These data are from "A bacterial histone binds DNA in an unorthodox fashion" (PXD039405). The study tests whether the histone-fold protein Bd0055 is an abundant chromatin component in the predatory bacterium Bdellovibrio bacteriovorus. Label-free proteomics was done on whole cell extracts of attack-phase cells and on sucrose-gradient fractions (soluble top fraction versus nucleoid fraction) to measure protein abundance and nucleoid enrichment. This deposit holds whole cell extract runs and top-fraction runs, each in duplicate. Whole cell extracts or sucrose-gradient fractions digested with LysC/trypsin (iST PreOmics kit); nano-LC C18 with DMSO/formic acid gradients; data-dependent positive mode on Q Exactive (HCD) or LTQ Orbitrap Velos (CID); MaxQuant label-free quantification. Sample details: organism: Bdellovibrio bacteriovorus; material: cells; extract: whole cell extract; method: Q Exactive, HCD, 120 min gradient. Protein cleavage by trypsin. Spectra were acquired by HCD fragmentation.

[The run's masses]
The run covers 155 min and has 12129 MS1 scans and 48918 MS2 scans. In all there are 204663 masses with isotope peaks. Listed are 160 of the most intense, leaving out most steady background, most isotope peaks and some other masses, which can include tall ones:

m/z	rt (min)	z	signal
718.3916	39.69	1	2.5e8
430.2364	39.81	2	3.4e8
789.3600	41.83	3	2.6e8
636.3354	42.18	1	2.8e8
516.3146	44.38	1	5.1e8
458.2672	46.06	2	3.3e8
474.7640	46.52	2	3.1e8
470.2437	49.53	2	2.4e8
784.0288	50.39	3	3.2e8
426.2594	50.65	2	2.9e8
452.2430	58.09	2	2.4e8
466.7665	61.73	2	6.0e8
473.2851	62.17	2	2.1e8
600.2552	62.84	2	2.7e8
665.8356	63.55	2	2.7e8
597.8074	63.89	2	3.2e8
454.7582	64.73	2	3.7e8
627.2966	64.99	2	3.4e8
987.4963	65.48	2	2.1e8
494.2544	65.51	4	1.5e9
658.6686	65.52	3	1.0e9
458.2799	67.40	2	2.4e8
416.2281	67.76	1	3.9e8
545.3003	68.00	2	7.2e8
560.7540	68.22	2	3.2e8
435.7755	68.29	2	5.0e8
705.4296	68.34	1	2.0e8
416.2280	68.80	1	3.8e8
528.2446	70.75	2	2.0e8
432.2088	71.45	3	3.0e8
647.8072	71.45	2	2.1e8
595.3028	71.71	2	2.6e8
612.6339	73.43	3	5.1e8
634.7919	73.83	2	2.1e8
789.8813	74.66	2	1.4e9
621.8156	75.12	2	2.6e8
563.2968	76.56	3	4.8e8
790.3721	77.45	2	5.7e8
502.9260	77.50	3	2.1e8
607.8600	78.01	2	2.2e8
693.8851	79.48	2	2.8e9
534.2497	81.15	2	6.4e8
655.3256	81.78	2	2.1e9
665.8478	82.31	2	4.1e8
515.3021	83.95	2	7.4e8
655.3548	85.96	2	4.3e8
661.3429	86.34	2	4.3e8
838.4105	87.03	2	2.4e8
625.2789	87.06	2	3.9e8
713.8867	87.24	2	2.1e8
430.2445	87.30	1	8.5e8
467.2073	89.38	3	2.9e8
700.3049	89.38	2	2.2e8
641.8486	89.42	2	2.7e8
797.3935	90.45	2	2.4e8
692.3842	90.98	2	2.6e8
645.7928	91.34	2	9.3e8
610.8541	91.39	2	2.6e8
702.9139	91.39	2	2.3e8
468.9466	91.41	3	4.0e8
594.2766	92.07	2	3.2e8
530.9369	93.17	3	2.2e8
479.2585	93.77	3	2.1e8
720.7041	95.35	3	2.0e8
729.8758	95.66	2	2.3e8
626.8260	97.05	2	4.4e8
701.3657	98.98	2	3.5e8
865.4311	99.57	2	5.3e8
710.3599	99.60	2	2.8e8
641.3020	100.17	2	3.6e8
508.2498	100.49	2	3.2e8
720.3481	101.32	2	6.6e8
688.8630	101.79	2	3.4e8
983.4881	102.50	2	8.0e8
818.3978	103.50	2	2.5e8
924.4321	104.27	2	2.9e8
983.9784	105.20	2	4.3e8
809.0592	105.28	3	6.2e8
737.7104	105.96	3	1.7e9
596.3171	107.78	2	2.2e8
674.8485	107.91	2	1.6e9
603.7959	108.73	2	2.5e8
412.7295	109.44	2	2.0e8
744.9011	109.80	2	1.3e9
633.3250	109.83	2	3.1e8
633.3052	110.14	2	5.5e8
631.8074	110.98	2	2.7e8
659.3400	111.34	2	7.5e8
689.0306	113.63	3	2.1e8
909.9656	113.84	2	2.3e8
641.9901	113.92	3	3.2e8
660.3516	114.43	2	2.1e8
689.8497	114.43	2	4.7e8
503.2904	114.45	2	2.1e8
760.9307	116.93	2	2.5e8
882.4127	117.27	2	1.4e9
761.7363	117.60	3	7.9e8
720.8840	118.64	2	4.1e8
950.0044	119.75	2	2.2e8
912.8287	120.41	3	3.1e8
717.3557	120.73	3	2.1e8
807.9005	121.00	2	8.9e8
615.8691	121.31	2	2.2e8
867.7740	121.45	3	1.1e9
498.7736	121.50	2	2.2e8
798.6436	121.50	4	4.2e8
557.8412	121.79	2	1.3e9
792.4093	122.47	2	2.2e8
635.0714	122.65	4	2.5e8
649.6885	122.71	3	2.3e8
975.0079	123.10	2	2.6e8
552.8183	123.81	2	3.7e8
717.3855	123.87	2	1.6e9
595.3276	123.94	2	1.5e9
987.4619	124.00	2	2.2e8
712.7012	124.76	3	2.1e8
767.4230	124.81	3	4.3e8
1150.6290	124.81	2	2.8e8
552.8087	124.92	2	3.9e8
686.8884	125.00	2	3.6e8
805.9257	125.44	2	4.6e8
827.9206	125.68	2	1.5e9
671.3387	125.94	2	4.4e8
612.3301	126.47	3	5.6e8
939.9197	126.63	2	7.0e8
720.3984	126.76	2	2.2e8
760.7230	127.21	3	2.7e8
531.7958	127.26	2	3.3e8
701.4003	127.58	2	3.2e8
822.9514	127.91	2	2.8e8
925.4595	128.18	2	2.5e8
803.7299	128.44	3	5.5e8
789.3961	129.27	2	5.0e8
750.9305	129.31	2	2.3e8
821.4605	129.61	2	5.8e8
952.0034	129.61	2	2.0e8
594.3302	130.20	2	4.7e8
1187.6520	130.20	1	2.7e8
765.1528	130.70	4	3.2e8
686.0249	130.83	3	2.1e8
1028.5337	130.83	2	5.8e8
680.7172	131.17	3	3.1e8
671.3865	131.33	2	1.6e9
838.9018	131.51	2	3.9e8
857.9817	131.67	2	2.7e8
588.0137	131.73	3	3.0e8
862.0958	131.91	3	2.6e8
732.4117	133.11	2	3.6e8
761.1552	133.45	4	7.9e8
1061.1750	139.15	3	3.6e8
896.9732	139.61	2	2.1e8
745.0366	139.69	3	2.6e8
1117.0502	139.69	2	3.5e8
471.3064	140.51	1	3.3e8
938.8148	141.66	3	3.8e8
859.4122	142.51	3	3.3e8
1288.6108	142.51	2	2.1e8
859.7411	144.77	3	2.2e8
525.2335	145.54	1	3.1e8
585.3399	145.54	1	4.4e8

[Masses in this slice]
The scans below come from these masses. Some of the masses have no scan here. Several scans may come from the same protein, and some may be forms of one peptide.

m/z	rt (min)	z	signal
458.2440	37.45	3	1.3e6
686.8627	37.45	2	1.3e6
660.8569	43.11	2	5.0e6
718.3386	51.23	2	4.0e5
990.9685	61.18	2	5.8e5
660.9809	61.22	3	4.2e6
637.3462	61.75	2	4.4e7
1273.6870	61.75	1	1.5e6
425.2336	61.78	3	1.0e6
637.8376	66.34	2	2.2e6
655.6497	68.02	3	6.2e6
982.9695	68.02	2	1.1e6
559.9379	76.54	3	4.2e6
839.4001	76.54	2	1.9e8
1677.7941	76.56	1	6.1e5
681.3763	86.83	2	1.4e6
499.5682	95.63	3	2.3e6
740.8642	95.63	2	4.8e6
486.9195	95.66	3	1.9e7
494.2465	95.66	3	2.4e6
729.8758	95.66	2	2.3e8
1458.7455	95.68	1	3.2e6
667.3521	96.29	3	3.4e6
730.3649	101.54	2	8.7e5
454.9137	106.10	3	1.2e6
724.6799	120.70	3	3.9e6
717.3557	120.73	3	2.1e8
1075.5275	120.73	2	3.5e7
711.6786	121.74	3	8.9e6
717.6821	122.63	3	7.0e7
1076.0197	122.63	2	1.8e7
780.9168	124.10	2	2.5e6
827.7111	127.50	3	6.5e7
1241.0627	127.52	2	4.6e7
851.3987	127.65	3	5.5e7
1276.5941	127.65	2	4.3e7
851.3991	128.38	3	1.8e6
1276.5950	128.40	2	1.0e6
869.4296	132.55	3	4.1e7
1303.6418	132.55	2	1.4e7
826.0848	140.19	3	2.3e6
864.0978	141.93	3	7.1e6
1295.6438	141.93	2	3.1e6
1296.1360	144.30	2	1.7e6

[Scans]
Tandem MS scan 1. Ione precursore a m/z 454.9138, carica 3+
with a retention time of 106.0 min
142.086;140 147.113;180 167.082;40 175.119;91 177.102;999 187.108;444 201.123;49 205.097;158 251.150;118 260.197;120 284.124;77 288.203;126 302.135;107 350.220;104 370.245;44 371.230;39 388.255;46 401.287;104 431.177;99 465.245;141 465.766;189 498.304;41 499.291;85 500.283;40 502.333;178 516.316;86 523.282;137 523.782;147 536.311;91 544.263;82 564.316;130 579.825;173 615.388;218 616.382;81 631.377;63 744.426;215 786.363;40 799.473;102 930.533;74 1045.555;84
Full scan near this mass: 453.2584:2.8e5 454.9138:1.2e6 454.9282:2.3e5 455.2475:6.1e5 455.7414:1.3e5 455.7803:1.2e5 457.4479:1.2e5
First choice: GFLDK(cm)EVQQLK (75%); or none of these (25%)
What each peak is: 177.102 a2; 615.388 y5; 744.426 y6; 465.766 y7²⁺; 147.113 y1; 579.825 y9²⁺; 205.097 b2; 523.782 y8²⁺ M+1; 523.282 y8²⁺; 260.197 y2; 302.135 int. DK(cm); 431.177 int. DK(cm)E; 516.316 y4; 499.291 y4-NH3; 1045.555 y8; 544.263 int. LDK(cm)E; 930.533 y7; 388.255 y3; 370.245 y3-H2O; 498.304 y4-H2O; 371.230 y3-NH3

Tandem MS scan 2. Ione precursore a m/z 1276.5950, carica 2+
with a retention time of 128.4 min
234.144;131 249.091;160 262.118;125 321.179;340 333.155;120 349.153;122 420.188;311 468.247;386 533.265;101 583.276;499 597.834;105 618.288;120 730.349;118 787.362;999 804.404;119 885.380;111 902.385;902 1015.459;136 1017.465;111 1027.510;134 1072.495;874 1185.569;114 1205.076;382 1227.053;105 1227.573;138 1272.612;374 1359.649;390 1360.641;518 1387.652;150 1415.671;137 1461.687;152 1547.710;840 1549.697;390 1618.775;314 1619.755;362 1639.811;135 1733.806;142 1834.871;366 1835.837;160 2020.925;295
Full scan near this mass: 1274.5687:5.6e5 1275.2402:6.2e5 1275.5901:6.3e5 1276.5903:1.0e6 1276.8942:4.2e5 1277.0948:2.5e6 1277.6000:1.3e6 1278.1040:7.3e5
First choice: ISFNAGETNASTSSLGIDGFDFSSK (99%)
What each peak is: 787.362 y7; 902.385 y8; 1072.495 y10; 1547.710 y15; 1360.641 y13 M+1; 583.276 y5; 1359.649 y13; 468.247 y4; 1272.612 y12; 321.179 y3; 1618.775 y16; 420.188 int. SFNA; 1015.459 y9; 234.144 y2; 262.118 int. FN; 349.153 int. SFN; 333.155 int. FNA; 730.349 y6; 1185.569 y11; 533.265 b5

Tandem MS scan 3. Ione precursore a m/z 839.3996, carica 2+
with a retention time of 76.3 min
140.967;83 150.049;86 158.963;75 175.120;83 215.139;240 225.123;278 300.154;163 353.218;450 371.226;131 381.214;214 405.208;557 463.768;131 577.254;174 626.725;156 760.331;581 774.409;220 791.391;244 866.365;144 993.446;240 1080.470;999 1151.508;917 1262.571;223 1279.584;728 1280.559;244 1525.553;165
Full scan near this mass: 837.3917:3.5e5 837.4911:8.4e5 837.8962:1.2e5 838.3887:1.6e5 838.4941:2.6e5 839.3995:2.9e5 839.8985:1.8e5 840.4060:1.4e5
First choice: ELGVQASSDTIGDTER (99%)
What each peak is: 1080.470 y10; 1151.508 y11; 1279.584 y12; 405.208 y3; 225.123 b2-H2O; 791.391 y7; 993.446 y9; 215.139 a2; 1262.571 y12-NH3; 381.214 b4-H2O; 577.254 y5; 300.154 b3; 175.120 y1

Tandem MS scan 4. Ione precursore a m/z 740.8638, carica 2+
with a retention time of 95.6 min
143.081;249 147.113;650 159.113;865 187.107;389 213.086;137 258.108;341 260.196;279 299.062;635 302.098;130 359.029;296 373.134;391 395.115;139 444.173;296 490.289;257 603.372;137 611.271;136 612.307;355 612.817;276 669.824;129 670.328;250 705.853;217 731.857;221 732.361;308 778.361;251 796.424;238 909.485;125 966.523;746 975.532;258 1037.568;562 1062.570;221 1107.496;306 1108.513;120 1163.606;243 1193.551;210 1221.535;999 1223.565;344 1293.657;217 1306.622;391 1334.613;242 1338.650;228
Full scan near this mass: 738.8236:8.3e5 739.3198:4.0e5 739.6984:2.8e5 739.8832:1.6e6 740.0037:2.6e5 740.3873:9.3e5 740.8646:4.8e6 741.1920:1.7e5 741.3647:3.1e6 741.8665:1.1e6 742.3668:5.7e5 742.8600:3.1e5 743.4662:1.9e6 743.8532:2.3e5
First choice: AADDAAGLAISENLK plus a sodium ion in place of a proton (+21.982 Da), site not determined (90%)
What each peak is: 1221.535 b13; 966.523 y9; 147.113 y1; 1037.568 y10; 373.134 b4; 1306.622 a14; 612.307 y5; 258.108 b3; 732.361 parent-NH3²⁺; 1107.496 b12; 444.173 b5; 260.196 y2; 143.081 b2; 1334.613 b14; 796.424 y7; 1338.650 y13; 731.857 parent-H2O²⁺; 302.098 int. ADD; 669.824 y13²⁺; 909.485 y8

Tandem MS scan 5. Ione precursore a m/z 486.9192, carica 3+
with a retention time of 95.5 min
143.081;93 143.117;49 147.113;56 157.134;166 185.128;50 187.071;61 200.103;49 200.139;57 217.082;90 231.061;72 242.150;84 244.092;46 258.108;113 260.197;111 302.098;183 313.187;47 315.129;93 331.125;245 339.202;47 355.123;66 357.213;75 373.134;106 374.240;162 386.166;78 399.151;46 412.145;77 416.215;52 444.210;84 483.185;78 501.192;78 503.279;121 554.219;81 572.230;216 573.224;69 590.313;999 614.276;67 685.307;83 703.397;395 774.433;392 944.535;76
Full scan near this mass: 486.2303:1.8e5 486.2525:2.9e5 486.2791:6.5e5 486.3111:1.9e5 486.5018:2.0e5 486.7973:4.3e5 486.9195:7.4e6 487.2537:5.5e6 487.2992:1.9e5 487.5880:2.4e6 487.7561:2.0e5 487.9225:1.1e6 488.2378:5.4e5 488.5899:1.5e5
Against scan 4, this peptide measures about 21.98 Da lighter. The peaks in common include scan 4's b2, b3, b4, y1 and y2. Shifted by that mass: scan 4's y7 to 774.433, y9 to 944.535.
First choice: AADDAAGLAISENLK (99%)
What each peak is: 590.313 y5; 703.397 y6; 774.433 y7; 331.125 int. SEN; 572.230 b7; 302.098 int. ADD; 157.134 int. LA-CO; 374.240 y3; 503.279 y4; 258.108 b3; 260.197 y2; 373.134 b4; 143.081 b2; 315.129 int. DAAG; 217.082 int. SE; 242.150 int. AGL; 444.210 int. ISEN; 685.307 b8; 554.219 b7-H2O; 944.535 y9; 357.213 y3-NH3; 231.061 int. DD; 355.123 b4-H2O; 187.071 int. AD; 147.113 y1; 185.128 int. LA; 200.103 int. AAG; 313.187 int. AAGL; 244.092 int. EN

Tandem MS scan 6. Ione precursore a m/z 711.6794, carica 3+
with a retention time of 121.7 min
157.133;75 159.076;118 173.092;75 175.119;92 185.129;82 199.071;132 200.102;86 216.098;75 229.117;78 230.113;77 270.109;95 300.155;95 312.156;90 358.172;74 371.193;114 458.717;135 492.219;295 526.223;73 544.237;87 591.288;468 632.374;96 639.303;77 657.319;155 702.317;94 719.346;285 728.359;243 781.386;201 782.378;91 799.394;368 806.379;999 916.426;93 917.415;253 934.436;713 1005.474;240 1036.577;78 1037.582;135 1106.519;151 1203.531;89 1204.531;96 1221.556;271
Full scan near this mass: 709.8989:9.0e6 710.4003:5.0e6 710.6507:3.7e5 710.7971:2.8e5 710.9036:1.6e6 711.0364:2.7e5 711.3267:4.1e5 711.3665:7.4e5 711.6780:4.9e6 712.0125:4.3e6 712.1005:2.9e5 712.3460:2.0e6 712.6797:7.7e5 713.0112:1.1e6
First choice: TGAQDALAAIDTAQSQVN(-nh3)GYR (70%); or none of these (30%)
What each peak is: 806.379 y7; 934.436 y8; 591.288 y5; 799.394 b9; 492.219 y4; 719.346 y6; 1221.556 y11; 917.415 y8-NH3; 728.359 b8; 1005.474 y9; 781.386 b9-H2O; 657.319 b7; 1106.519 y10; 458.717 y8-H2O²⁺; 159.076 b2; 371.193 int. DALA; 1204.531 y11-NH3; 300.155 int. DAL; 702.317 y6-NH3; 916.426 y8-H2O; 175.119 y1; 1203.531 y11-H2O; 544.237 b6; 200.102 int. AQ; 185.129 int. AL; 229.117 int. ID; 230.113 b3; 639.303 b7-H2O; 216.098 int. QS; 173.092 int. TA; 157.133 int. AL-CO; 358.172 b4; 526.223 b6-H2O

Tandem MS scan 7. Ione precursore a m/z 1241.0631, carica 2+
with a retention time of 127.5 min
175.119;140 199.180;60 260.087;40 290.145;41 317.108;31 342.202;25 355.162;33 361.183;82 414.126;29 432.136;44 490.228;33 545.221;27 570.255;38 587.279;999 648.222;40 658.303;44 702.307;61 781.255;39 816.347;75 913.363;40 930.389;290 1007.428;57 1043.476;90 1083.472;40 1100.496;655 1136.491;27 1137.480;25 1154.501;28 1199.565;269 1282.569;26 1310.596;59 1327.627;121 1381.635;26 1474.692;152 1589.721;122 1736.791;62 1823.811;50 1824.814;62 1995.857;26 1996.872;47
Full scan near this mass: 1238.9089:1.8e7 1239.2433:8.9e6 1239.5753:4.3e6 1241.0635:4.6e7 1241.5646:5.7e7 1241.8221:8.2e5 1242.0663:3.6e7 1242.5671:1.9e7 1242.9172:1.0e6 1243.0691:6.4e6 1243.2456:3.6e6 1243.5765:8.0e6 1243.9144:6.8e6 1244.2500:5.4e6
First choice: LLDGSGDSFDFQVGINNDPEADR (99%)
What each peak is: 587.279 y5; 1100.496 y10; 930.389 y8; 1199.565 y11; 1474.692 y13; 175.119 y1; 1589.721 y14; 1327.627 y12; 1043.476 y9; 361.183 y3; 816.347 y7; 1736.791 y15; 1824.814 y16 M+1; 702.307 y6; 199.180 a2; 1310.596 y12-NH3; 1007.428 b10; 1823.811 y16; 1996.872 y18 M+1; 658.303 b7; 290.145 y2; 260.087 int. DGS; 913.363 y8-NH3; 1083.472 y10-NH3; 570.255 y5-NH3; 490.228 y4; 317.108 int. DGSG; 1154.501 b11; 1136.491 b11-H2O; 1995.857 y18; 1381.635 b13; 1282.569 b12; 342.202 b3

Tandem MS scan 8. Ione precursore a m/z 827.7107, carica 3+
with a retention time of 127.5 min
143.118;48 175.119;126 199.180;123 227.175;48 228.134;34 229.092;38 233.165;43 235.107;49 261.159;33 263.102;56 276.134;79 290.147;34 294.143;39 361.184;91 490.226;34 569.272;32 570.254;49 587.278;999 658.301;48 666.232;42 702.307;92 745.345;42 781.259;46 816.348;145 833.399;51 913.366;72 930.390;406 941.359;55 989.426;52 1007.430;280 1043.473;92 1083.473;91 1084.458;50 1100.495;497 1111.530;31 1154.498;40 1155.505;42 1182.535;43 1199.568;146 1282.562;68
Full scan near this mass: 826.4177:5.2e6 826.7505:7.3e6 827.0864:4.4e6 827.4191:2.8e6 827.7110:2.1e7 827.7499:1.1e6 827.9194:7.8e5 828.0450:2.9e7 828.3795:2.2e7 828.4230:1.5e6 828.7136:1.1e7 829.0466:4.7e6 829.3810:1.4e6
The same neutral mass as scan 7, at another charge and at about the same time. Recurring here: scan 7's y4, y5, y6, y7, y8, y9, y10 and y11.
First choice: LLDGSGDSFDFQVGINNDPEADR (99%)
What each peak is: 587.278 y5; 1100.495 y10; 930.390 y8; 1007.430 b10; 1199.568 y11; 816.348 y7; 175.119 y1; 199.180 a2; 1043.473 y9; 702.307 y6; 361.184 y3; 1083.473 y10-NH3; 276.134 int. FQ; 913.366 y8-NH3; 1282.562 b12; 263.102 int. FD; 989.426 b10-H2O; 235.107 int. SF; 570.254 y5-NH3; 658.301 b7; 227.175 b2; 1182.535 y11-NH3; 745.345 b8; 1155.505 b11 M+1; 1154.498 b11; 294.143 y5²⁺; 229.092 int. NN; 290.147 y2; 490.226 y4; 228.134 int. QV; 569.272 y5-H2O

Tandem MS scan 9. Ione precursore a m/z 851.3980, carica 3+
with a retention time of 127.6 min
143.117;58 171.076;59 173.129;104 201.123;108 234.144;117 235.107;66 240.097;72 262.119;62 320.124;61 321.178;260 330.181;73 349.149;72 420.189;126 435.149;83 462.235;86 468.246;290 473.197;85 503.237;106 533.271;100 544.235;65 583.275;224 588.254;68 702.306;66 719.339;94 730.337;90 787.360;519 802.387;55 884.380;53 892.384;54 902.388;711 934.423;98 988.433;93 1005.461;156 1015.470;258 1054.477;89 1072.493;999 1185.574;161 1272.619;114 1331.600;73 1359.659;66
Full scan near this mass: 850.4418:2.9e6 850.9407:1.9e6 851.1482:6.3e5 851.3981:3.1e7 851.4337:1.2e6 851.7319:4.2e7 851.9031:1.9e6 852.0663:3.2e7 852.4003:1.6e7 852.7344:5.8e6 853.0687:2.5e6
The same neutral mass as scan 2, in a different charge state. The peaks in common include that scan's y6, y7, y8, y9, y10, y11, y12 and y13.
First choice: ISFNAGETNASTSSLGIDGFDFSSK (99%)
What each peak is: 1072.493 y10; 902.388 y8; 787.360 y7; 468.246 y4; 321.178 y3; 1015.470 y9; 583.275 y5; 1185.574 y11; 1005.461 b10; 420.189 int. SFNA; 234.144 y2; 1272.619 y12; 201.123 b2; 173.129 a2; 533.271 b5; 934.423 b9; 719.339 b7; 988.433 b10-NH3; 730.337 y6; 1054.477 y10-H2O; 462.235 b4; 435.149 int. DGFD; 330.181 b3-H2O; 349.149 int. SFN; 1359.659 y13; 235.107 int. SF; 702.306 b7-NH3; 262.119 int. FN; 320.124 int. DGF; 884.380 y8-H2O

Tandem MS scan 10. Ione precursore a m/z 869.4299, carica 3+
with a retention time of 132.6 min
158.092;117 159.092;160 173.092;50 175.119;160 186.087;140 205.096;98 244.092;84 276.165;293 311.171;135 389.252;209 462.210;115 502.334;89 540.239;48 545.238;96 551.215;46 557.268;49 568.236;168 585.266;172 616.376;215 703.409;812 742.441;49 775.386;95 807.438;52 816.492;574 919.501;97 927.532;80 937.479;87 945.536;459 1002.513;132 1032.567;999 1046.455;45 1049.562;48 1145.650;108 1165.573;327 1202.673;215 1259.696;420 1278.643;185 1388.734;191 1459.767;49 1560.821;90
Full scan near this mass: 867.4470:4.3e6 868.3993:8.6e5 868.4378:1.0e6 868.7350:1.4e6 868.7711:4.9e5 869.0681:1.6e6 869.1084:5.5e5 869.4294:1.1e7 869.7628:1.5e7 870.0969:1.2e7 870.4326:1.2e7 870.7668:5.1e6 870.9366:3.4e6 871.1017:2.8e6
First choice: NANDGISM(ox)VQTAEGGLSEISNILTR (99%)
What each peak is: 1032.567 y9; 703.409 y6; 816.492 y7; 945.536 y8; 1259.696 y12; 276.165 y2; 1202.673 y11; 616.376 y5; 389.252 y3; 1388.734 y13; 585.266 b6; 568.236 b6-NH3; 175.119 y1; 186.087 b2; 1002.513 y19-H2O²⁺; 158.092 a2; 1145.650 y10; 1560.821 y15; 502.334 y4; 244.092 int. EGG; 927.532 y8-H2O; 173.092 int. TA; 557.268 a6; 1459.767 y14; 1046.455 b10

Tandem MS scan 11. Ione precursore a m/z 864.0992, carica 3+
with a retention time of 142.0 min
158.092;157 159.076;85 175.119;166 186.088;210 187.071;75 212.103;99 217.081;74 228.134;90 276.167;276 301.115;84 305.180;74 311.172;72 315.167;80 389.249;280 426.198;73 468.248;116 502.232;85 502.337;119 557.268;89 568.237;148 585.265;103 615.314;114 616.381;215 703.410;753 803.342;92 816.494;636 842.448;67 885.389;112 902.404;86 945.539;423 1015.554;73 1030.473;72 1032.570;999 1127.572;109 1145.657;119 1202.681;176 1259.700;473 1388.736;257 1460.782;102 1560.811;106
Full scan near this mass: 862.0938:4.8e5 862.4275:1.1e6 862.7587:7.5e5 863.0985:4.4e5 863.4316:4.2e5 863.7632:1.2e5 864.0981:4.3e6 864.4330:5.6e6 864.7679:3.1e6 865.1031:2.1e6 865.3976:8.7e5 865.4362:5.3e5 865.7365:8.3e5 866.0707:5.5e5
Against scan 10, the neutral mass is about 15.99 Da lighter. Shared peaks include that scan's y7, y8, y9, y10, y11, y12, y13 and y15. Shifted by that mass: that scan's b10 to 1030.473.
First choice: NANDGISMVQTAEGGLSEISNILTR (99%)
What each peak is: 1032.570 y9; 703.410 y6; 816.494 y7; 1259.700 y12; 945.539 y8; 389.249 y3; 276.167 y2; 1388.736 y13; 616.381 y5; 186.088 b2; 1202.681 y11; 175.119 y1; 158.092 a2; 568.237 b6-NH3; 502.337 y4; 1145.657 y10; 885.389 b9-NH3; 1560.811 y15; 585.265 b6; 803.342 b8; 228.134 int. VQ; 557.268 a6; 902.404 b9; 159.076 int. EG-CO; 301.115 int. AND; 315.167 int. ISN; 187.071 int. EG; 217.081 int. SE; 1015.554 y9-NH3; 1030.473 b10

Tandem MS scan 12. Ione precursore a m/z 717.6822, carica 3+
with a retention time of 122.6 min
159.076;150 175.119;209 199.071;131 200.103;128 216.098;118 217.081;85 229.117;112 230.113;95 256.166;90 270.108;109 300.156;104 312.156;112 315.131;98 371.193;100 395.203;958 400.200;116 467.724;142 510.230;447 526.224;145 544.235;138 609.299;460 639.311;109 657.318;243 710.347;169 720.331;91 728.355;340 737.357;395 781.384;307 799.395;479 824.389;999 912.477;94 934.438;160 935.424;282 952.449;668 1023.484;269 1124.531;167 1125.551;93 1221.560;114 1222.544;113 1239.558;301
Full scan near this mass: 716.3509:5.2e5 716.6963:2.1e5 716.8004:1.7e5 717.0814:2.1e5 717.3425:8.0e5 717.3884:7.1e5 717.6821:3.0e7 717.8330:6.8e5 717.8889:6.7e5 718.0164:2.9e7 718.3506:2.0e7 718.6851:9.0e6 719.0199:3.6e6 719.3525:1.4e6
First choice: TGAQDALAAIDTAQSQVN(deam)GYR (99%)
What each peak is: 824.389 y7; 395.203 y3; 952.449 y8; 799.395 b9; 609.299 y5; 510.230 y4; 737.357 y6; 728.355 b8; 781.384 b9-H2O; 1239.558 y11; 935.424 y8-NH3; 1023.484 y9; 657.318 b7; 175.119 y1; 710.347 b8-H2O; 1124.531 y10; 934.438 y8-H2O; 159.076 b2; 526.224 b6-H2O; 467.724 y8-H2O²⁺; 544.235 b6; 199.071 int. DT-H2O; 200.103 int. AQ; 216.098 int. QS; 229.117 int. ID; 639.311 b7-H2O; 300.156 int. DAL; 371.193 int. DALA; 315.131 int. AQD; 230.113 b3; 912.477 b10; 720.331 y6-NH3; 256.166 int. ALA; 217.081 int. DT

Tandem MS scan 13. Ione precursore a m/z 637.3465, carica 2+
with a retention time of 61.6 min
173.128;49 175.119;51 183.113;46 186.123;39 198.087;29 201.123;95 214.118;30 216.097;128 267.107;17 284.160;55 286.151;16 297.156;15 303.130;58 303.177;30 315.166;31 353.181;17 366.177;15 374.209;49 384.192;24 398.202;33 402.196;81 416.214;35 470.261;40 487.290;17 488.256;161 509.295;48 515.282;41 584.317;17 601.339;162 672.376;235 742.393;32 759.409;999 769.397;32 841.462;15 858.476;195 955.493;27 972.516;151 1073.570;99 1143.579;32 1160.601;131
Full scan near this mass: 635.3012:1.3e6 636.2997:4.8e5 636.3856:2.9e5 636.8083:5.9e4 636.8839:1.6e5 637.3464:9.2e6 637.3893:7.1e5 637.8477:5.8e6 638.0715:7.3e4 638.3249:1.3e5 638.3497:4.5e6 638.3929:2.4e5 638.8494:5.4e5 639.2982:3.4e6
First choice: ISTNVSAINAQR (99%)
What each peak is: 759.409 y7; 672.376 y6; 858.476 y8; 601.339 y5; 488.256 y4; 972.516 y9; 1160.601 y11; 216.097 int. TN; 1073.570 y10; 201.123 b2; 402.196 int. STNV; 303.130 int. STN; 284.160 b3-H2O; 175.119 y1; 173.128 a2; 374.209 y3; 183.113 b2-H2O; 515.282 b5; 186.123 int. NV-CO; 416.214 b4; 398.202 b4-H2O; 1143.579 y11-NH3; 315.166 int. TNV; 214.118 int. NV; 303.177 y2; 198.087 int. TN-H2O; 955.493 y9-NH3; 584.317 y5-NH3; 286.151 y2-NH3; 297.156 int. TNV-H2O

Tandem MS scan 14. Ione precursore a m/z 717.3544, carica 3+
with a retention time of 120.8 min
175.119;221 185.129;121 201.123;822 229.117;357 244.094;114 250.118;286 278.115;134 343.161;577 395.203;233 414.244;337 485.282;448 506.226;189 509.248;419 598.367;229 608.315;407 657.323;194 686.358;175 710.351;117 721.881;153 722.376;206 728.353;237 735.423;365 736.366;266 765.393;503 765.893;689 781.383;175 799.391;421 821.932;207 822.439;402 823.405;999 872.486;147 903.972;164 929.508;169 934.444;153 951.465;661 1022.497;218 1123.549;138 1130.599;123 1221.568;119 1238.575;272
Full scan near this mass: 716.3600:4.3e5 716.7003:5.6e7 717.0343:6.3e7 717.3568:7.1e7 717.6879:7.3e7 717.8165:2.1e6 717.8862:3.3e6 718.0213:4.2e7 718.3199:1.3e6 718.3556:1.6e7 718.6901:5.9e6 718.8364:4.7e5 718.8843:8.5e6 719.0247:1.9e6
Compared with scan 12, this peptide measures about 0.98 Da lighter. The peaks in common include scan 12's b7, b8, b9, y1 and y3. Shifted by that mass: scan 12's y4 to 509.248, y5 to 608.315, y6 to 736.366, y7 to 823.405, y8 to 951.465.
First choice: TGAQDALAAIDTAQSQVNGYR (99%)
What each peak is: 823.405 y7; 201.123 int. ID-CO; 951.465 y8; 799.391 b9; 509.248 y4; 608.315 y5; 229.117 int. ID; 1238.575 y11; 736.366 y6; 728.353 b8; 395.203 y3; 175.119 y1; 1022.497 y9; 657.323 b7; 781.383 b9-H2O; 934.444 y8-NH3; 1123.549 y10; 185.129 int. AL; 710.351 b8-H2O; 244.094 int. QD

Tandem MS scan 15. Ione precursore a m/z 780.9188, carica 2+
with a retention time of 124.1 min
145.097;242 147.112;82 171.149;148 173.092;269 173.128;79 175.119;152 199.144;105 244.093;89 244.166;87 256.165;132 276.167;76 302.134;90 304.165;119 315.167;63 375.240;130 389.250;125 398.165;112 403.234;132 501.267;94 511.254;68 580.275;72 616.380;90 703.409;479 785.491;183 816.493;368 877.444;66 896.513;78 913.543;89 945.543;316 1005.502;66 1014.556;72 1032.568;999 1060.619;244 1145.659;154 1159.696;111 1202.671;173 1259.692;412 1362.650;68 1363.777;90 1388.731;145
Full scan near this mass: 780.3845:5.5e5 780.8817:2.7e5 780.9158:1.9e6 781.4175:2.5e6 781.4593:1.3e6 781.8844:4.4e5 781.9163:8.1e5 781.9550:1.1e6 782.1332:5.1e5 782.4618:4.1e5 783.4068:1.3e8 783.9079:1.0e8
Compared with scan 11, the neutral mass is about 1029.45 Da lighter. The peaks in common include scan 11's y6, y7, y8, y9, y10, y11, y12 and y13.
First choice: TAEGGLSEISNILTR (99%)
What each peak is: 1032.568 y9; 703.409 y6; 1259.692 y12; 816.493 y7; 945.543 y8; 173.092 b2; 145.097 a2; 1202.671 y11; 1145.659 y10; 175.119 y1; 1388.731 y13; 389.250 y3; 398.165 b5-H2O; 302.134 b3; 616.380 y5; 244.093 int. EGG; 276.167 y2; 1014.556 y9-H2O; 511.254 b6-H2O; 315.167 int. ISN

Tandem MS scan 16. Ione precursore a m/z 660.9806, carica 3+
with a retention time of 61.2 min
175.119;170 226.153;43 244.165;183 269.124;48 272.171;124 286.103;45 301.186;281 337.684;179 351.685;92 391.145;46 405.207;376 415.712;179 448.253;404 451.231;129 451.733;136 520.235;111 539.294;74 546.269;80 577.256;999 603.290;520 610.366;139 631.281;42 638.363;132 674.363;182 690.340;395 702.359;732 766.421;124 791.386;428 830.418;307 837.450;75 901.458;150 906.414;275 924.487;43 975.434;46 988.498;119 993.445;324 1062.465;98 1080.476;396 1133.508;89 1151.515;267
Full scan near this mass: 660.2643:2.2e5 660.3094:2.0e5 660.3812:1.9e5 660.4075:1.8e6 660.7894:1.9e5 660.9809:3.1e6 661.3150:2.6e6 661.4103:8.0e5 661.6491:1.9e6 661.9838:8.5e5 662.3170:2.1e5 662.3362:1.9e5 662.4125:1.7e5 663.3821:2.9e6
Compared with scan 3, the neutral mass is about 303.14 Da heavier. The peaks in common include that scan's y1, y3, y5, y7, y9, y10 and y11. Moved by the same mass: that scan's b3 to 603.290 (b5 here).
First choice: M(ox)RELGVQASSDTIGDTER (99%)
What each peak is: 577.256 y5; 702.359 b6; 603.290 b5; 791.386 y7; 1080.476 y10; 690.340 y6; 405.207 y3; 993.445 y9; 830.418 b7; 906.414 y8; 1151.515 y11; 674.363 a6; 415.712 b7²⁺; 175.119 y1; 901.458 b8; 451.733 b8²⁺ M+1; 638.363 b6-CH4SO; 451.231 b8²⁺; 766.421 b7-CH4SO; 520.235 y4; 1062.465 y10-H2O; 351.685 b6²⁺; 1133.508 y11-H2O; 546.269 b4; 539.294 b5-CH4SO; 391.145 int. SSDT; 975.434 y9-H2O; 924.487 b9-CH4SO; 631.281 y12-H2O²⁺

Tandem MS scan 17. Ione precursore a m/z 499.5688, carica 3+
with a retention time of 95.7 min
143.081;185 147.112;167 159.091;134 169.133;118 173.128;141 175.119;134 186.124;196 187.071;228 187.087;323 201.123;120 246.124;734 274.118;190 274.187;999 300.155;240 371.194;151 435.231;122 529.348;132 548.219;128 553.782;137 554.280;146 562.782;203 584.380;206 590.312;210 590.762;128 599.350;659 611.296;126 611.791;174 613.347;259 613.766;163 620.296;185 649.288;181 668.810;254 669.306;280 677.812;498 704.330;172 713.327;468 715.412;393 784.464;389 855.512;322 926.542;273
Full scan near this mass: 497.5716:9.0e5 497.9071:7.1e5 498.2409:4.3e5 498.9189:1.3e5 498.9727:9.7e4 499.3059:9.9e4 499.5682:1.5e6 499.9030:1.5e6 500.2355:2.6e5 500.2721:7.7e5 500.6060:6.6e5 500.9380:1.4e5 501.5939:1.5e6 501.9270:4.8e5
First choice: AADDAAGLAISENLK, carrying a calcium ion in place of two protons (+37.947 Da) at an undetermined site (30%); or none of these (70%)
What each peak is: 677.812 y13²⁺; 713.327 y14²⁺; 669.306 y13-H2O²⁺ M+1; 668.810 y13-H2O²⁺; 590.312 y5; 620.296 y12²⁺; 143.081 b2; 147.112 y1; 611.296 y12-H2O²⁺

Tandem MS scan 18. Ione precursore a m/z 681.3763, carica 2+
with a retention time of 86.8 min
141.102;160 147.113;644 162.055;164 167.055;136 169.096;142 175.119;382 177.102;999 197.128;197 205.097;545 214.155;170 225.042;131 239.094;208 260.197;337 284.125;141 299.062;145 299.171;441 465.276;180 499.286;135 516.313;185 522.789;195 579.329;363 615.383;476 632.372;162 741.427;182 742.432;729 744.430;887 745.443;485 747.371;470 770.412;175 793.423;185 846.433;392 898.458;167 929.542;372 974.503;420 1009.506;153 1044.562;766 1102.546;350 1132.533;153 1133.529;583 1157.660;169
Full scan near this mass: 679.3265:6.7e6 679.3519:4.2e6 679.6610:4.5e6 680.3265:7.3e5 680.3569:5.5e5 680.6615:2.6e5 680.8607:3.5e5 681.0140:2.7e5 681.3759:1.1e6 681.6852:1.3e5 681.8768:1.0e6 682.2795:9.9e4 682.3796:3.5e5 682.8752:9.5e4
First choice: GFLDK(cam)EVQQLK (75%); or none of these (25%)
What each peak is: 177.102 a2; 744.430 y6; 1044.562 y8; 147.113 y1; 205.097 b2; 615.383 y5; 747.371 b6; 974.503 b8; 846.433 b7; 929.542 y7; 579.329 y9²⁺; 1102.546 b9; 260.197 y2; 522.789 y8²⁺; 516.313 y4; 465.276 y7²⁺; 1157.660 y9; 499.286 y4-NH3

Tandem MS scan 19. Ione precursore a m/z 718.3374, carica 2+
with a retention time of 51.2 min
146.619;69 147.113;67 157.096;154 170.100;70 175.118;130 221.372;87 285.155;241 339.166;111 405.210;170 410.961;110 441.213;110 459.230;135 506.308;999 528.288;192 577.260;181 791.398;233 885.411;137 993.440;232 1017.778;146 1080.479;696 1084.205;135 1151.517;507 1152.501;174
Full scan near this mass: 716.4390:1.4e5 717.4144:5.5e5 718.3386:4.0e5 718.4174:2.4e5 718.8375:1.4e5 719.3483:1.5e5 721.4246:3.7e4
Relative to scan 3, this peptide measures about 242.12 Da lighter. Recurring here: scan 3's y1, y3, y5, y7, y9, y10 and y11.
First choice: GVQASSDTIGDTER (99%)
What each peak is: 1080.479 y10; 1151.517 y11; 285.155 b3; 791.398 y7; 993.440 y9; 577.260 y5; 405.210 y3; 157.096 b2; 175.118 y1; 339.166 b4-NH3

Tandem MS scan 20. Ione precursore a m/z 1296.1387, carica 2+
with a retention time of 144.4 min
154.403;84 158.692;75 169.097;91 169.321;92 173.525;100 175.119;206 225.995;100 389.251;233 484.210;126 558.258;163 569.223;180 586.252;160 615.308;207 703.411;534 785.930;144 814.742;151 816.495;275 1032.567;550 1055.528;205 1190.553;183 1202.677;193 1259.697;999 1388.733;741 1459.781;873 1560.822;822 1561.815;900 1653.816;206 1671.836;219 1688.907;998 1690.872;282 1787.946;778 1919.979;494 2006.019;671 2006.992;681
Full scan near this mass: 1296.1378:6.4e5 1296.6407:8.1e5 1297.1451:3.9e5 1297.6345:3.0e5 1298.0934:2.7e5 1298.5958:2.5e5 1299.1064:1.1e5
Compared with scan 11, this peptide measures about 0.99 Da heavier. Shared peaks include scan 11's y3, y6, y7, y9, y11, y12, y13 and y15. Shifted by that mass: that scan's b6 to 586.252.
First choice: NAN(deam)DGISMVQTAEGGLSEISNILTR (60%); or N(deam)ANDGISMVQTAEGGLSEISNILTR (30%)
What each peak is (best match): 1259.697 y12; 1561.815 y15 M+1; 1459.781 y14; 1560.822 y15; 1787.946 y17; 1388.733 y13; 2006.019 y19; 1032.567 y9; 703.411 y6; 816.495 y7; 389.251 y3; 1671.836 y16-NH3; 175.119 y1; 1202.677 y11; 569.223 b6-NH3; 586.252 b6

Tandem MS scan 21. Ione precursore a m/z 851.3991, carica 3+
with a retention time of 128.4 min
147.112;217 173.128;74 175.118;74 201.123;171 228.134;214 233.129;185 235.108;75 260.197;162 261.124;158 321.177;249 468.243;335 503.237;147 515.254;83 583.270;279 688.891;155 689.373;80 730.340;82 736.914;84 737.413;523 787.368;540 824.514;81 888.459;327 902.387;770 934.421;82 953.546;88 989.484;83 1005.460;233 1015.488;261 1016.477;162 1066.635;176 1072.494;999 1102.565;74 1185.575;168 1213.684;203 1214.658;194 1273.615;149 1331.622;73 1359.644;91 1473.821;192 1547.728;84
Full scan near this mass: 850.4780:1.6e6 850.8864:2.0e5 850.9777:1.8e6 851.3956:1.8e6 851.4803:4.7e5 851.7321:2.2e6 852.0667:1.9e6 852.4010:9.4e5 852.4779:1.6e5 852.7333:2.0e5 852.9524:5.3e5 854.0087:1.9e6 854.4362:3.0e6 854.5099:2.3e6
Same neutral mass as scan 2, at another charge and at about the same time. The peaks in common include that scan's y5, y6, y7, y8, y10, y11, y13 and y15.
First choice: ISFNAGETNASTSSLGIDGFDFSSK (99%)
What each peak is: 1072.494 y10; 902.387 y8; 787.368 y7; 468.243 y4; 583.270 y5; 321.177 y3; 1005.460 b10; 147.112 y1; 201.123 b2; 1185.575 y11; 1359.644 y13; 1547.728 y15; 515.254 b5-H2O; 730.340 y6; 934.421 b9; 235.108 int. SF; 173.128 a2

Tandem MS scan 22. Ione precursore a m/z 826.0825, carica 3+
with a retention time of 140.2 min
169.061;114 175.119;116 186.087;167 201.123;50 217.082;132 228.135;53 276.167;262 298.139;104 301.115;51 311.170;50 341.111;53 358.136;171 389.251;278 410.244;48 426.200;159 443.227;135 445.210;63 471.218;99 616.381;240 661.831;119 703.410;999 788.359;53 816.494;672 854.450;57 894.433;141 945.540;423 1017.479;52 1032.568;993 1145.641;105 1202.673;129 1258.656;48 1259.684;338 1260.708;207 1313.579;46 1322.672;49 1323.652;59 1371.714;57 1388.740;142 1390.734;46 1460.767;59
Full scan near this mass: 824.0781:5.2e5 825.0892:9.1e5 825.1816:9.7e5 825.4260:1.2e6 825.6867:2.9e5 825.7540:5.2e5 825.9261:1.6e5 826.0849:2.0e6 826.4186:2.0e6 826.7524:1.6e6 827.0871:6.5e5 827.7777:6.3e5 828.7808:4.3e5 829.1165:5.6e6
Relative to scan 11, this peptide measures about 114.05 Da lighter. The peaks in common include scan 11's y5, y6, y7, y8, y9, y11, y12 and y13. Moved by the same mass: scan 11's b6 to 471.218 (b5 here), b9 to 788.359 (b8 here).
First choice: ANDGISMVQTAEGGLSEISNILTR (99%)
What each peak is: 703.410 y6; 1032.568 y9; 816.494 y7; 945.540 y8; 1259.684 y12; 389.251 y3; 276.167 y2; 616.381 y5; 358.136 b4; 186.087 b2; 1388.740 y13; 443.227 a5; 217.082 int. SE; 1202.673 y11; 175.119 y1; 169.061 b2-NH3; 471.218 b5; 1371.714 y13-NH3; 788.359 b8; 341.111 b4-NH3; 228.135 int. VQ; 301.115 b3; 201.123 int. IS; 1313.579 b14-H2O

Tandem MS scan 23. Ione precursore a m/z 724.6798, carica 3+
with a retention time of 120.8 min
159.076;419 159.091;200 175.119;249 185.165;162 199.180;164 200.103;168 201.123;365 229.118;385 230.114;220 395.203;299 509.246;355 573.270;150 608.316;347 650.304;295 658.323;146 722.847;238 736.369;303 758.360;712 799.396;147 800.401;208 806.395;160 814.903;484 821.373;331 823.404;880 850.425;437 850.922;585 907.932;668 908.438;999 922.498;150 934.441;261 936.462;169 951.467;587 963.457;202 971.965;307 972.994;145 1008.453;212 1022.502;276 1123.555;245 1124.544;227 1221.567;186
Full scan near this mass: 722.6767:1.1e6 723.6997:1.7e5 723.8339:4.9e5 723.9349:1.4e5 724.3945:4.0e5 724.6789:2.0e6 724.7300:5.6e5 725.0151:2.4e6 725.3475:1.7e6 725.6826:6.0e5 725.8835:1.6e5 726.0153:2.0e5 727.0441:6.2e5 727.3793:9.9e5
Against scan 14, this peptide measures about 21.98 Da heavier. The peaks in common include that scan's y3, y4, y5, y6, y7, y8, y9 and y10.
First choice: TGAQDALAAIDTAQSQVNGYR + a sodium ion in place of a proton (+21.982 Da) (site open) (90%)
What each peak is: 908.438 y17²⁺ M+1; 823.404 y7; 758.360 y14²⁺; 907.932 y17²⁺; 951.467 y8; 850.922 y16²⁺ M+1; 814.903 y15²⁺; 850.425 y16²⁺; 159.076 b2; 509.246 y4; 608.316 y5; 971.965 y18²⁺; 736.369 y6; 395.203 y3; 1022.502 y9; 934.441 y8-NH3; 175.119 y1; 1123.555 y10; 722.847 y13²⁺; 230.114 b3; 963.457 y18-NH3²⁺; 1221.567 b13; 200.103 int. AQ; 799.396 b9

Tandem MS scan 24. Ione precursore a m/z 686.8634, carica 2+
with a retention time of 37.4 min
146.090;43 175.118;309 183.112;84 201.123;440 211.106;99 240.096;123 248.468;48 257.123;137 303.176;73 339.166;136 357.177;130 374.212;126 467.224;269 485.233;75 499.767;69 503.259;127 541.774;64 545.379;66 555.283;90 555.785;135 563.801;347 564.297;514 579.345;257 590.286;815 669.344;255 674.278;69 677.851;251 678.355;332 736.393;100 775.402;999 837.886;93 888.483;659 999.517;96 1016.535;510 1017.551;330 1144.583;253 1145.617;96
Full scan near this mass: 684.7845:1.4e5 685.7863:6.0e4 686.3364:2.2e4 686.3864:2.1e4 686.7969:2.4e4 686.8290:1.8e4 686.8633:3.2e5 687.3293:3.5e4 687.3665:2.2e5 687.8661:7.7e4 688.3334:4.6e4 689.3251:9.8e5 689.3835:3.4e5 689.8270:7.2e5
First choice: EVQQLK(cam)SEAQR (90%)
What each peak is: 775.402 y6; 590.286 y5; 888.483 y7; 564.297 y9-NH3²⁺; 1016.535 y8; 201.123 a2; 563.801 y9-H2O²⁺; 678.355 parent-H2O²⁺ M+1; 175.118 y1; 467.224 b4-H2O; 677.851 parent-H2O²⁺; 257.123 int. QQ; 339.166 b3-H2O; 357.177 b3; 503.259 y4; 374.212 y3; 211.106 b2-H2O; 485.233 b4; 303.176 y2; 499.767 y8-H2O²⁺

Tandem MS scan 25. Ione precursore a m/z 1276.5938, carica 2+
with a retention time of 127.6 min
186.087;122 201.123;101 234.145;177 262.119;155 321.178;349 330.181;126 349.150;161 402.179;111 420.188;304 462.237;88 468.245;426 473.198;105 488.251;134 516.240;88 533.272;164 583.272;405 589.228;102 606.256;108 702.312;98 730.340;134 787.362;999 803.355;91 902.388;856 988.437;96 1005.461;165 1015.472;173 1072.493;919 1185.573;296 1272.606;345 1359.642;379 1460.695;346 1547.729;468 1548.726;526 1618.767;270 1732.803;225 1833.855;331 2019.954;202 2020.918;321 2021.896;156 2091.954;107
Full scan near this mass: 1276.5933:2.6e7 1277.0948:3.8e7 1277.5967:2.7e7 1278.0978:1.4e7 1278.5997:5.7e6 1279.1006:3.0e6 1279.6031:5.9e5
Same neutral mass as scan 9, at another charge and at about the same time. The peaks in common include that scan's y6, y7, y8, y9, y10, y11, y12 and y13.
First choice: ISFNAGETNASTSSLGIDGFDFSSK (99%)
What each peak is: 787.362 y7; 1072.493 y10; 902.388 y8; 1548.726 y15 M+1; 1547.729 y15; 468.245 y4; 583.272 y5; 1359.642 y13; 321.178 y3; 1460.695 y14; 1272.606 y12; 1833.855 y18; 420.188 int. SFNA; 1185.573 y11; 1618.767 y16; 1732.803 y17; 234.145 y2; 1015.472 y9; 1005.461 b10; 533.272 b5; 349.150 int. SFN; 262.119 int. FN; 730.340 y6; 330.181 b3-H2O; 186.087 int. NA; 201.123 b2; 702.312 b7-NH3; 988.437 b10-NH3; 803.355 b8-NH3; 462.237 b4; 516.240 b5-NH3

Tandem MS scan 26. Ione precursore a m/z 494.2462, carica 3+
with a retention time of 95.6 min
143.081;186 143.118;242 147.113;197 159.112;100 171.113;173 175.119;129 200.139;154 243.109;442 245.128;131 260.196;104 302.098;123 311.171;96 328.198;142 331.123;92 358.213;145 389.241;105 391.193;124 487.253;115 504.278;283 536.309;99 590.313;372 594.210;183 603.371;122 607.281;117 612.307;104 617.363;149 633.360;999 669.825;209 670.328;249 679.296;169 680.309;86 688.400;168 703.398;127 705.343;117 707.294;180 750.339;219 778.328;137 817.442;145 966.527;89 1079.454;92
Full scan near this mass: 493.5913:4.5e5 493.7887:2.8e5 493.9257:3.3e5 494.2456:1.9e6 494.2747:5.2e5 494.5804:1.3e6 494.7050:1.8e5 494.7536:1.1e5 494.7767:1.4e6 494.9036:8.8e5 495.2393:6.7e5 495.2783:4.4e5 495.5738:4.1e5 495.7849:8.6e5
The same neutral mass and time as scan 4, whose b2, y2, y5, y9 and y13²⁺ recur. So this is probably the same peptide, though this scan can't settle it alone.
First choice: no confident match

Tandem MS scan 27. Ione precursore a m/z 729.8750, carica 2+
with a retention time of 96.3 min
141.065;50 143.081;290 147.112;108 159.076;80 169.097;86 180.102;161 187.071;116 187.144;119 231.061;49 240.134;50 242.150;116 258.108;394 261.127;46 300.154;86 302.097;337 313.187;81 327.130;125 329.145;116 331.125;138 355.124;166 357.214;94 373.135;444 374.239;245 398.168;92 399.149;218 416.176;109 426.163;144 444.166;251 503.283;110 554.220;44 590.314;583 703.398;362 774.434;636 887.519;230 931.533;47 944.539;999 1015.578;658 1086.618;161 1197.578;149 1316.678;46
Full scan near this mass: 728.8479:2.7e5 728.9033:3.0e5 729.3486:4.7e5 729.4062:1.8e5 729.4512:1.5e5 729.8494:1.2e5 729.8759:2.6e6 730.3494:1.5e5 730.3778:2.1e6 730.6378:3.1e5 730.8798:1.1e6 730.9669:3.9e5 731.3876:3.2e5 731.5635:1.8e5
Same neutral mass as scan 5, in a different charge state. The peaks in common include that scan's b4, y1, y3, y4, y5, y6, y7 and y9.
First choice: AADDAAGLAISENLK (99%)
What each peak is: 944.539 y9; 1015.578 y10; 774.434 y7; 590.314 y5; 373.135 b4; 258.108 b3; 703.398 y6; 302.097 int. ADD; 143.081 b2; 374.239 y3; 887.519 y8; 355.124 b4-H2O; 1086.618 y11; 426.163 b5-H2O; 331.125 int. SEN; 187.071 int. AD; 242.150 int. AGL; 503.283 y4; 147.112 y1; 357.214 y3-NH3; 313.187 int. AAGL; 159.076 int. AD-CO; 231.061 int. DD; 1316.678 y13; 554.220 b7-H2O

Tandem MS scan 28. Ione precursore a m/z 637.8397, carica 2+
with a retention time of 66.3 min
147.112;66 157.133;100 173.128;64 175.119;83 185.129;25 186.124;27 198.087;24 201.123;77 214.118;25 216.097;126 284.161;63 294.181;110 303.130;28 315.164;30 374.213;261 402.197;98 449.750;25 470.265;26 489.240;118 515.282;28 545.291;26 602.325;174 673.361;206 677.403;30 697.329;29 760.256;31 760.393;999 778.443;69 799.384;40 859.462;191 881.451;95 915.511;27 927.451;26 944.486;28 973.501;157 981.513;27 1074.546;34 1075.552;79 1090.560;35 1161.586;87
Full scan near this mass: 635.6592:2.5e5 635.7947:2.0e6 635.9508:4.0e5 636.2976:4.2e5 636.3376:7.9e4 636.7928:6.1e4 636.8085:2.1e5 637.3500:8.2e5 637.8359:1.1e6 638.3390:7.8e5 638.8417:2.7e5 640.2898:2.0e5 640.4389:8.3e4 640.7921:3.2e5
Compared with scan 13, the neutral mass is about 0.99 Da heavier. The peaks in common include scan 13's b2, b5, y1 and y3. Moved by the same mass: that scan's y4 to 489.240, y7 to 760.393, y8 to 859.462, y9 to 973.501, y10 to 1074.546.
First choice: ISTNVSAIN(deam)AQR (98%)
What each peak is: 760.393 y7; 374.213 y3; 859.462 y8; 973.501 y9; 216.097 int. TN; 489.240 y4; 157.133 int. AI-CO; 402.197 int. STNV; 1161.586 y11; 175.119 y1; 201.123 b2; 173.128 a2; 284.161 b3-H2O; 1074.546 y10; 315.164 int. TNV; 303.130 int. STN; 515.282 b5; 186.124 int. NV-CO; 185.129 int. AI; 214.118 int. NV; 198.087 int. TN-H2O

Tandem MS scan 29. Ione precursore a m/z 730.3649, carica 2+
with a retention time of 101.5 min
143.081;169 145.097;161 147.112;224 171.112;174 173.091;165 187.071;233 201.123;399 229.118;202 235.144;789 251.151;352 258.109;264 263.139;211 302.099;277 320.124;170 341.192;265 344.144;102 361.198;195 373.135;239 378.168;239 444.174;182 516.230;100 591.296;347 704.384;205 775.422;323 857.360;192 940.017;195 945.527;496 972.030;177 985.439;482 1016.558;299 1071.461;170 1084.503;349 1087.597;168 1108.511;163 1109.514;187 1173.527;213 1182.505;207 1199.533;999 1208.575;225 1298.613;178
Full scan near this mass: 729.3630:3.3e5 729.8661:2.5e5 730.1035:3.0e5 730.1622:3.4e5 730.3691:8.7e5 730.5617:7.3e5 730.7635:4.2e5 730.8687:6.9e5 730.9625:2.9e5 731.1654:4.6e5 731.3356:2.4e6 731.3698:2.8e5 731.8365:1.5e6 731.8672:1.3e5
Against scan 5, the neutral mass is about 0.98 Da heavier. Shared peaks include scan 5's b2, b3, b4 and y1. Moved by the same mass: scan 5's y5 to 591.296, y6 to 704.384, y7 to 775.422, y9 to 945.527.
First choice: AADDAAGLAISEN(deam)LK (85%); or none of these (15%)
What each peak is: 945.527 y9; 591.296 y5; 775.422 y7; 1016.558 y10; 302.099 int. ADD; 258.109 b3; 373.135 b4; 147.112 y1; 1182.505 b13-H2O; 704.384 y6; 444.174 b5; 143.081 b2; 1087.597 y11

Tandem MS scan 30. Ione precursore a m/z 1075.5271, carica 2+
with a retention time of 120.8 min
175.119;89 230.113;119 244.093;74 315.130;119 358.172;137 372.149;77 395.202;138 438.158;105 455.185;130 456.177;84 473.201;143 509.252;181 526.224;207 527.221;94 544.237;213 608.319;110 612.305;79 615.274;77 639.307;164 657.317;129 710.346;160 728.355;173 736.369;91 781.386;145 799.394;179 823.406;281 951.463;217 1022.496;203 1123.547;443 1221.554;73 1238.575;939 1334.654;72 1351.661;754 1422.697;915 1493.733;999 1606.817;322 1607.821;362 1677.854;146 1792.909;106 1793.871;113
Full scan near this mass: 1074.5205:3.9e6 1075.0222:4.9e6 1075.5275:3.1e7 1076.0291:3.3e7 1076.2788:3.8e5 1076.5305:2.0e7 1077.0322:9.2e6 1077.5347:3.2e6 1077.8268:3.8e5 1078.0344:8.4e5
The same neutral mass as scan 14, at another charge and at about the same time. The peaks in common include scan 14's y4, y5, y6, y7, y8, y9, y10 and y11.
First choice: TGAQDALAAIDTAQSQVNGYR (99%)
What each peak is: 1493.733 y14; 1238.575 y11; 1422.697 y13; 1351.661 y12; 1123.547 y10; 1607.821 y15 M+1; 1606.817 y15; 823.406 y7; 951.463 y8; 544.237 b6; 526.224 b6-H2O; 1022.496 y9; 509.252 y4; 799.394 b9; 728.355 b8; 639.307 b7-H2O; 710.346 b8-H2O; 1677.854 y16; 781.386 b9-H2O; 473.201 b5; 395.202 y3; 358.172 b4; 455.185 b5-H2O; 657.317 b7; 230.113 b3; 315.130 int. AQD; 608.319 y5; 736.369 y6; 175.119 y1; 456.177 b5-NH3; 372.149 int. GAQD; 244.093 int. QD; 1221.554 y11-NH3

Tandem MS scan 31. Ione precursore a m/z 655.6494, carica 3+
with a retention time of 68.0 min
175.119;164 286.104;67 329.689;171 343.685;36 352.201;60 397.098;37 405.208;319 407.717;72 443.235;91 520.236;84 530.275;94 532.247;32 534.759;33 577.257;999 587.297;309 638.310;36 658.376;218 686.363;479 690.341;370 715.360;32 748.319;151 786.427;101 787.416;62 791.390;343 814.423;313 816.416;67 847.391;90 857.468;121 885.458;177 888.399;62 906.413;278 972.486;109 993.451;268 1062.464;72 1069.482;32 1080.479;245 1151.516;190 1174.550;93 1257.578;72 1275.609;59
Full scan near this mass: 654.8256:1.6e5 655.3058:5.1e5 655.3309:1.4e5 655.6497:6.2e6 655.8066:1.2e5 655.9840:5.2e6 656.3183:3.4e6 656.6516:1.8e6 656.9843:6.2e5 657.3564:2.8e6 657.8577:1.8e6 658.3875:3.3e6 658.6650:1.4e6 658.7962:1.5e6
Compared with scan 16, this peptide measures about 15.99 Da lighter. Shared peaks include scan 16's y4, y5, y6, y7, y8, y9, y10 and y11. Shifted by that mass, divided by the ion's charge: that scan's b4 to 530.275, b5 to 587.297, b6 to 686.363, b6²⁺ to 343.685, b7 to 814.423.
First choice: MRELGVQASSDTIGDTER (99%)
What each peak is: 577.257 y5; 686.363 b6; 690.341 y6; 791.390 y7; 405.208 y3; 814.423 b7; 587.297 b5; 906.413 y8; 993.451 y9; 1080.479 y10; 1151.516 y11; 885.458 b8; 175.119 y1; 857.468 a8; 972.486 b9; 786.427 a7; 530.275 b4; 1174.550 b11; 443.235 b8²⁺; 520.236 y4; 1062.464 y10-H2O; 407.717 b7²⁺; 1257.578 b12-H2O; 888.399 y8-H2O; 1275.609 b12; 343.685 b6²⁺; 638.310 b12²⁺

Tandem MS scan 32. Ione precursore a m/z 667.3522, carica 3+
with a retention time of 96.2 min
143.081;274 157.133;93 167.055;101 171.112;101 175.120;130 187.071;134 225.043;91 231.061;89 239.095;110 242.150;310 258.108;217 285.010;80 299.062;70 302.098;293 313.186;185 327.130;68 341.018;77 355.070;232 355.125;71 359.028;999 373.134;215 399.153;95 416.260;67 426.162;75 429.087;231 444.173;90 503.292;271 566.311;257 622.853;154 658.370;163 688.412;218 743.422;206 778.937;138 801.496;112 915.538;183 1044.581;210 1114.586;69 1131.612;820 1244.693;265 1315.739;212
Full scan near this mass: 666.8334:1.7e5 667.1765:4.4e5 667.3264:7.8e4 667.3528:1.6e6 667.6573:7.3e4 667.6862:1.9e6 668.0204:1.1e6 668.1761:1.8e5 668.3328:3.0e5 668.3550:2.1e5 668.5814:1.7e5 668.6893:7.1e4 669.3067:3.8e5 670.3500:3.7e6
Against scan 5, the neutral mass is about 541.30 Da heavier. Recurring here: that scan's b2, b3 and b4. Shifted by that mass: scan 5's y1 to 688.412 (y5 here), y2 to 801.496 (y6 here), y3 to 915.538 (y7 here), y4 to 1044.581 (y8 here), y5 to 1131.612 (y9 here).
First choice: AADDAAGLAISENLK(cam)SQIR (90%)
What each peak is: 1131.612 y9; 242.150 int. QI; 302.098 int. ADD; 143.081 b2; 503.292 y4; 1244.693 y10; 566.311 y9²⁺; 688.412 y5; 258.108 b3; 373.134 b4; 1315.739 y11; 1044.581 y8; 743.422 y13²⁺; 313.186 int. AAGL; 915.538 y7; 658.370 y11²⁺; 622.853 y10²⁺; 778.937 y14²⁺; 187.071 int. AD; 175.120 y1; 801.496 y6; 171.112 int. GL; 444.173 b5; 231.061 int. DD; 426.162 b5-H2O; 355.125 b4-H2O; 1114.586 y9-NH3; 416.260 y3

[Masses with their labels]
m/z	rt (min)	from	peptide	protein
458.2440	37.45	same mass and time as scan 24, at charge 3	EVQQLK(cam)SEAQR	fliC2
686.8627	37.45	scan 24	EVQQLK(cam)SEAQR	fliC2
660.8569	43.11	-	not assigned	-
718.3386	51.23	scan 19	GVQASSDTIGDTER	fliC2
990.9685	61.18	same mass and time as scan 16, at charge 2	M(ox)RELGVQASSDTIGDTER	fliC2
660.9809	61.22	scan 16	M(ox)RELGVQASSDTIGDTER	fliC2
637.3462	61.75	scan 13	ISTNVSAINAQR	fliC2
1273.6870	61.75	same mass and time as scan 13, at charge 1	ISTNVSAINAQR	fliC2
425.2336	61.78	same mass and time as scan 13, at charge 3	ISTNVSAINAQR	fliC2
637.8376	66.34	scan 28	ISTNVSAIN(deam)AQR	fliC2
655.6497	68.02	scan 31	MRELGVQASSDTIGDTER	fliC2
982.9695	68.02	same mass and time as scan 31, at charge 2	MRELGVQASSDTIGDTER	fliC2
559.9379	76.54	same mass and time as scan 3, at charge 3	ELGVQASSDTIGDTER	fliC2
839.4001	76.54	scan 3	ELGVQASSDTIGDTER	fliC2
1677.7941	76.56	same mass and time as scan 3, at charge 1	ELGVQASSDTIGDTER	fliC2
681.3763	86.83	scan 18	GFLDK(cam)EVQQLK (uncertain)	fliC2, if the peptide is right
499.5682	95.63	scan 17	AADDAAGLAISENLK + a calcium ion in place of two protons (+37.947 Da) (site open) (only a guess)	fliC2, if the peptide is right
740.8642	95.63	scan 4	AADDAAGLAISENLK with a sodium ion in place of a proton (+21.982 Da); the site is not settled	fliC2
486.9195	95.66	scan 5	AADDAAGLAISENLK	fliC2
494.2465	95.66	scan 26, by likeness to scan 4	AADDAAGLAISENLK with a sodium ion in place of a proton (+21.982 Da); the site is not settled	fliC2
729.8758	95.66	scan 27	AADDAAGLAISENLK	fliC2
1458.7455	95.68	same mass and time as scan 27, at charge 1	AADDAAGLAISENLK	fliC2
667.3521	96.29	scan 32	AADDAAGLAISENLK(cam)SQIR	fliC2
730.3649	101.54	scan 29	AADDAAGLAISEN(deam)LK	fliC2
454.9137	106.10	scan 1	GFLDK(cm)EVQQLK (uncertain)	fliC2, if the peptide is right
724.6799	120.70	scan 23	TGAQDALAAIDTAQSQVNGYR with a sodium ion in place of a proton (+21.982 Da) (unlocalised)	fliC2
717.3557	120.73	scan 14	TGAQDALAAIDTAQSQVNGYR	fliC2
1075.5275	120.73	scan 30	TGAQDALAAIDTAQSQVNGYR	fliC2
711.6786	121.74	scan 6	TGAQDALAAIDTAQSQVN(-nh3)GYR (uncertain)	fliC2, if the peptide is right
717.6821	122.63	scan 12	TGAQDALAAIDTAQSQVN(deam)GYR	fliC2
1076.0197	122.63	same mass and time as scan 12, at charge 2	TGAQDALAAIDTAQSQVN(deam)GYR	fliC2
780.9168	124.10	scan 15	TAEGGLSEISNILTR	fliC2
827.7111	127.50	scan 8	LLDGSGDSFDFQVGINNDPEADR	fliC2
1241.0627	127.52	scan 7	LLDGSGDSFDFQVGINNDPEADR	fliC2
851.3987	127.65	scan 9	ISFNAGETNASTSSLGIDGFDFSSK	fliC2
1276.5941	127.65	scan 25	ISFNAGETNASTSSLGIDGFDFSSK	fliC2
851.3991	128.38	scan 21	ISFNAGETNASTSSLGIDGFDFSSK	fliC2
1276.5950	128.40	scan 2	ISFNAGETNASTSSLGIDGFDFSSK	fliC2
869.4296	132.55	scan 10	NANDGISM(ox)VQTAEGGLSEISNILTR	fliC2
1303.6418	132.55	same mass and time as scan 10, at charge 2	NANDGISM(ox)VQTAEGGLSEISNILTR	fliC2
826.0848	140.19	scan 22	ANDGISMVQTAEGGLSEISNILTR	fliC2
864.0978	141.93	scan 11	NANDGISMVQTAEGGLSEISNILTR	fliC2
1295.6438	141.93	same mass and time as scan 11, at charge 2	NANDGISMVQTAEGGLSEISNILTR	fliC2
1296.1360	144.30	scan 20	NAN(deam)DGISMVQTAEGGLSEISNILTR (uncertain)	fliC2

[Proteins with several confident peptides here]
- Scans 2, 3, 4, 5, 7, 8, 9, 10, 11, 12, 13, 14, 15, 16, 19, 20, 21, 22, 23, 24, 25, 27, 28, 29, 30, 31 and 32: 13 peptides of Flagellin (fliC2, Q6H8R6). These scans cover residues 5-16, 41-59, 67-109, 115-125 and 137-205 of its 277 residues. Scans 1, 6, 17 and 18 may belong here too.